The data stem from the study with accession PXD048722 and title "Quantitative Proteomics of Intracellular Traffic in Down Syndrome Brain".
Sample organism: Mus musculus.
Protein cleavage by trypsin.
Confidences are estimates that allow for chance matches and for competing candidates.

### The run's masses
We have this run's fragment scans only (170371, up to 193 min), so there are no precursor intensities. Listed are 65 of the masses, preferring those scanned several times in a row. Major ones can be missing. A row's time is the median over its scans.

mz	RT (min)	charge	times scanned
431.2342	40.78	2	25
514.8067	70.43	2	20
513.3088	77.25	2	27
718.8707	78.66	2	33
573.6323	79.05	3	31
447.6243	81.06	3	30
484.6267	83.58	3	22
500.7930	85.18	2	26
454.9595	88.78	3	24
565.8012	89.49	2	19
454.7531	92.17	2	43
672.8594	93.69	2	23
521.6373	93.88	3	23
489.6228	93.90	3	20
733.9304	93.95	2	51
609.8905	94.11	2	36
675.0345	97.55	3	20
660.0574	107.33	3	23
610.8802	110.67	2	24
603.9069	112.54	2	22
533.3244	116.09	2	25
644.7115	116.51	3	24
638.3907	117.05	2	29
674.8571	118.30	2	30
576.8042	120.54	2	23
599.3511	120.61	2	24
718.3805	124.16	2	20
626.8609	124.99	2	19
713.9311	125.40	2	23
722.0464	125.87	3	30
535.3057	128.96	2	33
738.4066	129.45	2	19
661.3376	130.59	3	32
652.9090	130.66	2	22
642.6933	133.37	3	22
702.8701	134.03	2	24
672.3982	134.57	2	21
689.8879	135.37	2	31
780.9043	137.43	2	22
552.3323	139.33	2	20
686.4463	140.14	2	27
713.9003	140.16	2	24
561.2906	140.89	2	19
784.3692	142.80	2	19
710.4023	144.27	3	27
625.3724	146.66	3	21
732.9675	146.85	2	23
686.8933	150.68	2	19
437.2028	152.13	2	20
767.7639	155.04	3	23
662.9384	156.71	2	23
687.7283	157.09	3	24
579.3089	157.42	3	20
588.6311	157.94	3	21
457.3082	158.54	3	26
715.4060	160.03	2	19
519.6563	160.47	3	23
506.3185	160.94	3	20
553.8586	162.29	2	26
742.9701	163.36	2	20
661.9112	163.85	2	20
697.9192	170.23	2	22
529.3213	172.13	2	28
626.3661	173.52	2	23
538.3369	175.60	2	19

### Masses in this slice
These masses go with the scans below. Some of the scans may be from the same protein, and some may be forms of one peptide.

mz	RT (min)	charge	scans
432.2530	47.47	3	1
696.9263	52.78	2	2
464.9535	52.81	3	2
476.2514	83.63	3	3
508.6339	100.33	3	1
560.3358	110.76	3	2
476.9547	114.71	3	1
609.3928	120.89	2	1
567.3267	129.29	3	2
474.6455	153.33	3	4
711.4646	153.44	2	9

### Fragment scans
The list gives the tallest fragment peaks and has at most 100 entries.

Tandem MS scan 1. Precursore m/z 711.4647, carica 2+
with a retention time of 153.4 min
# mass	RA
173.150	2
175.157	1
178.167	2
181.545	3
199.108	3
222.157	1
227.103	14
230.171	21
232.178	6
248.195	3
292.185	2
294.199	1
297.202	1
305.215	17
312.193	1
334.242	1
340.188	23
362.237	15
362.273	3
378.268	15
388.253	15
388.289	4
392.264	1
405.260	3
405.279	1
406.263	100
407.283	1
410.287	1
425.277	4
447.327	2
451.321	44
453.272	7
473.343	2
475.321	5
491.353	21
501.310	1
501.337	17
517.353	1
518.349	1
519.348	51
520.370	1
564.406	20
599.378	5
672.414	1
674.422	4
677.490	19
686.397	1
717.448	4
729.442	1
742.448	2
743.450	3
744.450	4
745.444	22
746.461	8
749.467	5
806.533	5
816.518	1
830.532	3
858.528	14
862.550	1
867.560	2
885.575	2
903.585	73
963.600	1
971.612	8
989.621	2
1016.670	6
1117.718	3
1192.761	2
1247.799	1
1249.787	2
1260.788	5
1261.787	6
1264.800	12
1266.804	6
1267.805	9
Proposed peptide: (+304.21)-TIPELLK(+304.21)
Est. probability: 99%
Labelled peaks: 406.263 -> b1, 903.585 -> y5, 519.348 -> b2, 451.321 -> y1, 340.188 -> internal IPE, 745.444 -> b4, 491.353 -> a2, 564.406 -> y2, 677.490 -> y3, 501.337 -> b2-H2O, 305.215 -> tag ion, 378.268 -> a1, 858.528 -> b5, 227.103 -> internal PE, 971.612 -> b6, 453.272 -> internal IPEL, 1016.670 -> y6, 806.533 -> y4, 717.448 -> a4, 830.532 -> a5, 199.108 -> internal PE-CO, 885.575 -> y5-H2O

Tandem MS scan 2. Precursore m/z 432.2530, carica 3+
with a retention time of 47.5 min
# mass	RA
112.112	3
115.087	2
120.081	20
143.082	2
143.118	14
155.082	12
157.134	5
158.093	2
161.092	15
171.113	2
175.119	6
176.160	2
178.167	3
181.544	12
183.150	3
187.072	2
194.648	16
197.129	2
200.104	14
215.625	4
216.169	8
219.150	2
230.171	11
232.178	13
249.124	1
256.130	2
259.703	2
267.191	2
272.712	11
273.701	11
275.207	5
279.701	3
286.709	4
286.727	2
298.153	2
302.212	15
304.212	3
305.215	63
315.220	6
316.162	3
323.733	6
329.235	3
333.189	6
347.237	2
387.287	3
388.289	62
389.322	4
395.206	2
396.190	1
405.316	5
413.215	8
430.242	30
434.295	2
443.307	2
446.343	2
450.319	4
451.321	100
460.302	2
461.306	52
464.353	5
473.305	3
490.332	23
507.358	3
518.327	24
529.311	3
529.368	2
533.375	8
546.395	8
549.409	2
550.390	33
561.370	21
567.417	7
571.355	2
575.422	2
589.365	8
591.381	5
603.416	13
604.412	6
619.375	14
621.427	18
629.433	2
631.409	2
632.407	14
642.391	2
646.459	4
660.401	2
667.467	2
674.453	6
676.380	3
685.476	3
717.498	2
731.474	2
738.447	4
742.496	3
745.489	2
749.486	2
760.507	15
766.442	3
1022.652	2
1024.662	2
Proposed peptide: K(+304.21)GEFVPGTR
Est. probability: 90%
Labelled peaks: 305.215 -> tag ion, 430.242 -> y4, 490.332 -> b2, 120.081 -> imm. F, 619.375 -> b3, 413.215 -> y4-NH3, 333.189 -> y3, 175.119 -> y1, 591.381 -> a3, 405.316 -> a1, 738.447 -> a4, 215.625 -> y4++, 473.305 -> b2-NH3, 766.442 -> b4, 676.380 -> y6, 529.311 -> y5, 316.162 -> y3-NH3, 158.093 -> y1-NH3

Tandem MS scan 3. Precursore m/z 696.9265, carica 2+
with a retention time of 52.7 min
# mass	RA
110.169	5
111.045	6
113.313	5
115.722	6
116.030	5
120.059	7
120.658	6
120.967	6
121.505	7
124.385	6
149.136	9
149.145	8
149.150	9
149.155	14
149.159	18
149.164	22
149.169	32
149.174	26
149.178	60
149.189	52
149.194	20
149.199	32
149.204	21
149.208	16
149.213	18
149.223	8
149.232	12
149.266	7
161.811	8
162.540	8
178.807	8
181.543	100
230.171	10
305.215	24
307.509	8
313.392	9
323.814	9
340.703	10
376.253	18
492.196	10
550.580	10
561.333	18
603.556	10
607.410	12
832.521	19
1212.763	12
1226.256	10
Proposed peptide: (+304.21)-AANPQK(+304.21)VG
Est. probability: 90%
Labelled peaks: 305.215 -> tag ion, 832.521 -> y5, 561.333 -> b3, 376.253 -> b1, 607.410 -> y3

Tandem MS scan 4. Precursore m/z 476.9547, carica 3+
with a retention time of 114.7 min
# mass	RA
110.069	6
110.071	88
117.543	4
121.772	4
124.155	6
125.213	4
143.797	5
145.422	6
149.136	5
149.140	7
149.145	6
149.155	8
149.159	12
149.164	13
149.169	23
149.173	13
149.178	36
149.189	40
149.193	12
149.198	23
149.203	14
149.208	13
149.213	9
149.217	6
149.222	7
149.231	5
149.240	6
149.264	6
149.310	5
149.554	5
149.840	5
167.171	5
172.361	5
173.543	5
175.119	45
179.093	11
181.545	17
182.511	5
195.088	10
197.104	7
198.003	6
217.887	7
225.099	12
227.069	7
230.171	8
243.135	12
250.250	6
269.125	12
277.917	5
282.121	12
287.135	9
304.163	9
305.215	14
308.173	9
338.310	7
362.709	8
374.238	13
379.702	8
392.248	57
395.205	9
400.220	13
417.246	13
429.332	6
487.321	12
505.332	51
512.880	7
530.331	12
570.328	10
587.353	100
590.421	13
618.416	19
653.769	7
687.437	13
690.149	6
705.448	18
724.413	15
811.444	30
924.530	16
Proposed peptide: (+304.21)-SLLSHGLLER
Est. probability: 99%
Labelled peaks: 587.353 -> y5, 110.071 -> imm. H, 392.248 -> b1, 505.332 -> b2, 175.119 -> y1, 811.444 -> y7, 618.416 -> b3, 705.448 -> b4, 924.530 -> y8, 724.413 -> y6, 305.215 -> tag ion, 400.220 -> y3-NH3, 590.421 -> a3, 687.437 -> b4-H2O, 417.246 -> y3, 243.135 -> internal LE, 487.321 -> b2-H2O, 225.099 -> internal SH, 530.331 -> y4, 282.121 -> internal SHG, 195.088 -> internal HG, 570.328 -> y5-NH3, 308.173 -> internal HGL, 304.163 -> y2, 395.205 -> internal LSHG, 287.135 -> y2-NH3, 362.709 -> y6++, 197.104 -> internal SH-CO

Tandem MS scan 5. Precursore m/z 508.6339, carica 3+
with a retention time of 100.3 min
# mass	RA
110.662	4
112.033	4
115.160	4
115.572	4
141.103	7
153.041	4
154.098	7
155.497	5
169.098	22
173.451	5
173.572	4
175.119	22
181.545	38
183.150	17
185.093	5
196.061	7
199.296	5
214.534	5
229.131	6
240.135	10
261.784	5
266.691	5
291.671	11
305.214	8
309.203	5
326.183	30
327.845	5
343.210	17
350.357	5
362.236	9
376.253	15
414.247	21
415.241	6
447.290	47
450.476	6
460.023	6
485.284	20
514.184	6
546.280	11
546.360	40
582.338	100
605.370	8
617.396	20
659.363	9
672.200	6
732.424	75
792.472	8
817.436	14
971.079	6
Proposed peptide: (+304.21)-AAVADPIPAAPAR
Est. probability: 99%
Labelled peaks: 582.338 -> y6, 732.424 -> b5, 447.290 -> b2, 546.360 -> b3, 326.183 -> y3-NH3, 175.119 -> y1, 169.098 -> internal PA, 414.247 -> y4, 617.396 -> b4, 485.284 -> y5, 343.210 -> y3, 376.253 -> b1, 291.671 -> y6++, 240.135 -> internal PAA, 792.472 -> y8, 305.214 -> tag ion, 141.103 -> internal PA-CO, 229.131 -> y2-NH3

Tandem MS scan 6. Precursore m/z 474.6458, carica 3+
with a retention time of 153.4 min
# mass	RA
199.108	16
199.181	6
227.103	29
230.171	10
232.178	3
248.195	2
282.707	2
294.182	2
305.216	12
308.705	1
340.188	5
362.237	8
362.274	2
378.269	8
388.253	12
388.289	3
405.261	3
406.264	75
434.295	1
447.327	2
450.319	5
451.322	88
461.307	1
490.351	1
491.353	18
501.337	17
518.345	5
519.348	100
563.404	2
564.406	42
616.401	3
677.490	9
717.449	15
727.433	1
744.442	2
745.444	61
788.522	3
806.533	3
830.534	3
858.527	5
The same neutral mass as scan 1, in a different charge state and at about the same time. The peaks in common include scan 1's b1, b2, b4, b5, y1, y2, y3 and y4.
Proposed peptide: (+304.21)-TIPELLK(+304.21)
Est. probability: 99%
Labelled peaks: 519.348 -> b2, 451.322 -> y1, 406.264 -> b1, 745.444 -> b4, 564.406 -> y2, 227.103 -> internal PE, 491.353 -> a2, 501.337 -> b2-H2O, 199.108 -> internal PE-CO, 717.449 -> a4, 305.216 -> tag ion, 677.490 -> y3, 378.269 -> a1, 340.188 -> internal IPE, 858.527 -> b5, 616.401 -> b3, 788.522 -> y4-H2O, 806.533 -> y4, 830.534 -> a5, 282.707 -> y2++, 434.295 -> y1-NH3, 727.433 -> b4-H2O

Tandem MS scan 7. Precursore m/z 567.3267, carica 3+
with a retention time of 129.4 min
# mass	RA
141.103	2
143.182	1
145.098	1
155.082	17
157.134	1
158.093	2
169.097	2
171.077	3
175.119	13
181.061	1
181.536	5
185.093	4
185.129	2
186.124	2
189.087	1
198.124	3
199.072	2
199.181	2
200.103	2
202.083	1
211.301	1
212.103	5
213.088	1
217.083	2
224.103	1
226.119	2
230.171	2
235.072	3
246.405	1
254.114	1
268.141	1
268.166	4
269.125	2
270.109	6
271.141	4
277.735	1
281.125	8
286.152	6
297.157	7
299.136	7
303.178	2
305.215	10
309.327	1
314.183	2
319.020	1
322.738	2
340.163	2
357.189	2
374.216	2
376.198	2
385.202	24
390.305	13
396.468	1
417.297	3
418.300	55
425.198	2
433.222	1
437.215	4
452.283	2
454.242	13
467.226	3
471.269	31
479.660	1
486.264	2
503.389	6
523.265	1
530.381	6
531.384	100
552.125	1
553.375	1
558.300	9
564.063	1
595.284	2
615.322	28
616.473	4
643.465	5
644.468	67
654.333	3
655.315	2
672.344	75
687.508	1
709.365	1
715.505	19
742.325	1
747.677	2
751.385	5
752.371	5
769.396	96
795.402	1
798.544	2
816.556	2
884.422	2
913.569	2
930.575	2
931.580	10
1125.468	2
Proposed peptide: (+304.21)-LLLATDPGGSPAQR
Est. probability: 99%
Labelled peaks: 531.384 -> b2, 769.396 -> y8, 672.344 -> y7, 644.468 -> b3, 418.300 -> b1, 471.269 -> y4, 615.322 -> y6, 385.202 -> y8++, 715.505 -> b4, 155.082 -> internal PG, 390.305 -> a1, 454.242 -> y4-NH3, 175.119 -> y1, 931.580 -> b6, 305.215 -> tag ion, 558.300 -> y5, 297.157 -> internal PAQ, 299.136 -> internal PGGS, 503.389 -> a2, 270.109 -> internal DPG, 286.152 -> y2-NH3, 212.103 -> internal PGG, 752.371 -> y8-NH3, 751.385 -> y8-H2O, 185.093 -> internal SP, 616.473 -> a3, 271.141 -> y5-NH3++, 654.333 -> y7-H2O, 467.226 -> internal PGGSPA, 199.072 -> internal TD-H2O, 655.315 -> y7-NH3, 374.216 -> y3, 217.083 -> internal TD, 816.556 -> b5, 185.129 -> internal LA, 913.569 -> b6-H2O, 357.189 -> y3-NH3, 303.178 -> y2, 169.097 -> internal PA, 798.544 -> b5-H2O, 141.103 -> internal PA-CO, 884.422 -> y9, 376.198 -> y8-H2O++, 158.093 -> y1-NH3, 200.103 -> internal AQ, 687.508 -> a4, 202.083 -> internal GGS, 189.087 -> internal TD-CO, 213.088 -> internal DP, 157.134 -> internal LA-CO

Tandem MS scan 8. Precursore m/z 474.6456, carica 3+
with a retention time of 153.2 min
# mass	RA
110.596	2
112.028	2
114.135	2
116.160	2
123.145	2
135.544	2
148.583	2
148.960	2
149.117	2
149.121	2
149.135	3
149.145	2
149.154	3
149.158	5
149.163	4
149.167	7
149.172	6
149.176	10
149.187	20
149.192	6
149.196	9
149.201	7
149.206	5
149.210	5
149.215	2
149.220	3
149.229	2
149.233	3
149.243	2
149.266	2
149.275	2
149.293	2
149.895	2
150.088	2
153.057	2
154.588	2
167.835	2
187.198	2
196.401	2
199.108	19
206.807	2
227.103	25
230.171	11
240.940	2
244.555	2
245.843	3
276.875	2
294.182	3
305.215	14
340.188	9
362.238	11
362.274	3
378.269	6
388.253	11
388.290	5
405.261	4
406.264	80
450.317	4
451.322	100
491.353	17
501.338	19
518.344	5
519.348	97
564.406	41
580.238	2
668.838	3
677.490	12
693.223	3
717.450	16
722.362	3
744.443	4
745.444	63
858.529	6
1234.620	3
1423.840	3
Same neutral mass as scan 1, in a different charge state and at about the same time. Recurring here: scan 1's b1, b2, b4, b5, y1, y2 and y3.
Proposed peptide: (+304.21)-TIPELLK(+304.21)
Est. probability: 95%
Labelled peaks: 451.322 -> y1, 519.348 -> b2, 406.264 -> b1, 745.444 -> b4, 564.406 -> y2, 227.103 -> internal PE, 199.108 -> internal PE-CO, 501.338 -> b2-H2O, 491.353 -> a2, 717.450 -> a4, 305.215 -> tag ion, 677.490 -> y3, 340.188 -> internal IPE, 378.269 -> a1, 858.529 -> b5

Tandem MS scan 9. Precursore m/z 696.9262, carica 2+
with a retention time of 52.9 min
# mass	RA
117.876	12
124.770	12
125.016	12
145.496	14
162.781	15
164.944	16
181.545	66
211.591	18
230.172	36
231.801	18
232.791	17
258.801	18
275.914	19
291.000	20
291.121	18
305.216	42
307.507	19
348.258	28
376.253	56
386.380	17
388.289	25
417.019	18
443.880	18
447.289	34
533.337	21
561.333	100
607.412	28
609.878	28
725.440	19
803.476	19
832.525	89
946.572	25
The same precursor as scan 3 and at about the same time. The peaks in common include scan 3's b1, b3, y3 and y5.
Proposed peptide: (+304.21)-AANPQK(+304.21)VG
Est. probability: 99%
Labelled peaks: 561.333 -> b3, 832.525 -> y5, 376.253 -> b1, 305.216 -> tag ion, 447.289 -> b2, 607.412 -> y3, 609.878 -> b6++, 348.258 -> a1, 946.572 -> y6, 533.337 -> a3

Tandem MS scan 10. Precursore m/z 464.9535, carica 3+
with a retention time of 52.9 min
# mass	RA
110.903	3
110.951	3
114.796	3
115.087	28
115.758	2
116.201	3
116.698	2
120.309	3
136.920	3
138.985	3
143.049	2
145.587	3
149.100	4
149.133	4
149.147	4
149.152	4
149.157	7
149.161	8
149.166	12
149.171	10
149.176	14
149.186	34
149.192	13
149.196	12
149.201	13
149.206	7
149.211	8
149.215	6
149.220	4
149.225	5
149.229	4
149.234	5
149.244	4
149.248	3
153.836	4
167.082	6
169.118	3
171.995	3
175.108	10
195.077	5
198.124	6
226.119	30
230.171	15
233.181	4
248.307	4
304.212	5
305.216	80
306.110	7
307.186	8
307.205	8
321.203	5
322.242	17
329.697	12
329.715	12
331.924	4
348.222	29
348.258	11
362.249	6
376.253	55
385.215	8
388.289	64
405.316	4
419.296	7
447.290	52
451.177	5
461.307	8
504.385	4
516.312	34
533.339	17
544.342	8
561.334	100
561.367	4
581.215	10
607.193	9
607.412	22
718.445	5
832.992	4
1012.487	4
The same neutral mass as scan 3, at another charge and at about the same time. Recurring here: that scan's b1, b3 and y3.
Proposed peptide: (+304.21)-AANPQK(+304.21)VG
Est. probability: 85%
Labelled peaks: 561.334 -> b3, 305.216 -> tag ion, 376.253 -> b1, 447.290 -> b2, 607.412 -> y3, 533.339 -> a3, 348.258 -> a1, 175.108 -> y2, 419.296 -> a2, 304.212 -> y3++, 718.445 -> y4-NH3

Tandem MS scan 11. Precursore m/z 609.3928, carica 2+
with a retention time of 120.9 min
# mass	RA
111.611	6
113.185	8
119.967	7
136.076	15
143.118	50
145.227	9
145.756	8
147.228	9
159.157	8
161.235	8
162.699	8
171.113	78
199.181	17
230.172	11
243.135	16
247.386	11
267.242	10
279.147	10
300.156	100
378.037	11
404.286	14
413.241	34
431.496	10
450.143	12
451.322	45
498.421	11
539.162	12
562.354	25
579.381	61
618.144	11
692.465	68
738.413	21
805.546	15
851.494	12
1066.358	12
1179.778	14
Proposed peptide: AVELIIQK(+304.21)
Est. probability: 99%
Labelled peaks: 300.156 -> b3, 171.113 -> b2, 692.465 -> y3, 579.381 -> y2, 143.118 -> a2, 451.322 -> y1, 413.241 -> b4, 562.354 -> y2-NH3, 243.135 -> internal EL, 805.546 -> y4

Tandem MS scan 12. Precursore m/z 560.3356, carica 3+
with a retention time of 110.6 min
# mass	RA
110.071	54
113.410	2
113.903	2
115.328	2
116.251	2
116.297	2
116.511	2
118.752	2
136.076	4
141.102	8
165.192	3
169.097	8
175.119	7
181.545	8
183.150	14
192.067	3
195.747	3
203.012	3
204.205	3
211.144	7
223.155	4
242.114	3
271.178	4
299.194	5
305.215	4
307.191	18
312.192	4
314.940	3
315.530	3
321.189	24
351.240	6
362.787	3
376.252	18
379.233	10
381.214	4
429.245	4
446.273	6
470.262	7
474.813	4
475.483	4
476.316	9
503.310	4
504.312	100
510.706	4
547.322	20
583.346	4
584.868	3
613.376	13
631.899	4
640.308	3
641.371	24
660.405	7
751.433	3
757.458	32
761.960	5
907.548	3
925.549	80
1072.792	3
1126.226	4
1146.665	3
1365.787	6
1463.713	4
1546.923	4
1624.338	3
Proposed peptide: (+304.21)-AQHLPAPITSALR
Est. probability: 99%
Labelled peaks: 504.312 -> b2, 925.549 -> y9, 110.071 -> imm. H, 757.458 -> y7, 321.189 -> b3++, 641.371 -> b3, 547.322 -> y5, 376.252 -> b1, 183.150 -> internal LP-CO, 613.376 -> a3, 379.233 -> y7++, 476.316 -> a2, 141.102 -> internal PA-CO, 169.097 -> internal PA, 175.119 -> y1, 211.144 -> internal LP, 470.262 -> internal PITSA, 660.405 -> y6, 446.273 -> y4, 312.192 -> internal PIT, 583.346 -> internal PITSAL, 271.178 -> y2-NH3, 305.215 -> tag ion, 429.245 -> y4-NH3

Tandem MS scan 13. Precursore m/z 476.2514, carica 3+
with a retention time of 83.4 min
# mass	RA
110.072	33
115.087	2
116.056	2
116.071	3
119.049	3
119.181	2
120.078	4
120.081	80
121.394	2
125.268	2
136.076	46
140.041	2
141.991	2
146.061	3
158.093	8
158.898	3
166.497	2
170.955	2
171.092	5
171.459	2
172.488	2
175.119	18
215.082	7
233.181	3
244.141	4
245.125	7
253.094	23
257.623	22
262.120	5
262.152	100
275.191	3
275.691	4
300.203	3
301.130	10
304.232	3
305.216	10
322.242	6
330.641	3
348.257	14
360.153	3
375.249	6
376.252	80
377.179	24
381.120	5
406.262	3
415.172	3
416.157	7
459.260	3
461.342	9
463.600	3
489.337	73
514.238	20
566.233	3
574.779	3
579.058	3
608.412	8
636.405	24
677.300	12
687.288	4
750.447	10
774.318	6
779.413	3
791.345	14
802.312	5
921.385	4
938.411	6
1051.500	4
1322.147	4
Proposed peptide: (+304.21)-ALFNYHDSR
Est. probability: 99%
Labelled peaks: 262.152 -> y2, 376.252 -> b1, 120.081 -> imm. F, 489.337 -> b2, 136.076 -> imm. Y, 110.072 -> imm. H, 377.179 -> y3, 636.405 -> b3, 253.094 -> internal HD, 257.623 -> y4++, 514.238 -> y4, 175.119 -> y1, 791.345 -> y6, 348.257 -> a1, 677.300 -> y5, 750.447 -> b4, 301.130 -> internal YH, 305.216 -> tag ion, 461.342 -> a2, 158.093 -> y1-NH3, 608.412 -> a3, 416.157 -> internal YHD, 245.125 -> y2-NH3, 938.411 -> y7, 774.318 -> y6-NH3, 262.120 -> internal FN, 921.385 -> y7-NH3, 1051.500 -> y8, 244.141 -> y2-H2O, 360.153 -> y3-NH3, 330.641 -> y5-NH3++, 415.172 -> internal NYH

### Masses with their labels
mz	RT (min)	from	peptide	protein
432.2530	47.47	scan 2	K(+304.21)GEFVPGTR	Nova1
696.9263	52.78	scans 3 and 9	(+304.21)-AANPQK(+304.21)VG	Nova1
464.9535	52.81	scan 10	(+304.21)-AANPQK(+304.21)VG	Nova1
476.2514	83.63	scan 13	(+304.21)-ALFNYHDSR	Septin10
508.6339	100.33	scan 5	(+304.21)-AAVADPIPAAPAR	Atat1
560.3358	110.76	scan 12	(+304.21)-AQHLPAPITSALR	Atat1
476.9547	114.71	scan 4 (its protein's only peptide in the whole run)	(+304.21)-SLLSHGLLER	Hnrnpll (rests on one peptide)
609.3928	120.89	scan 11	AVELIIQK(+304.21)	Nova1
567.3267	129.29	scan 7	(+304.21)-LLLATDPGGSPAQR	Atat1
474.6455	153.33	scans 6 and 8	(+304.21)-TIPELLK(+304.21)	Gng13
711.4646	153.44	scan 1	(+304.21)-TIPELLK(+304.21)	Gng13

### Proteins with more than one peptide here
- Scans 2, 3, 9, 10 and 11: 3 peptides of RNA-binding protein Nova-1 (Nova1, Q9JKN6). These scans cover residues 233-240, 460-468 and 500-507 of its 507 residues.
- Scans 5, 7 and 12: 3 peptides of Alpha-tubulin N-acetyltransferase 1 (Atat1, Q8K341). These scans cover residues 57-69, 209-221 and 306-319 of its 421 residues.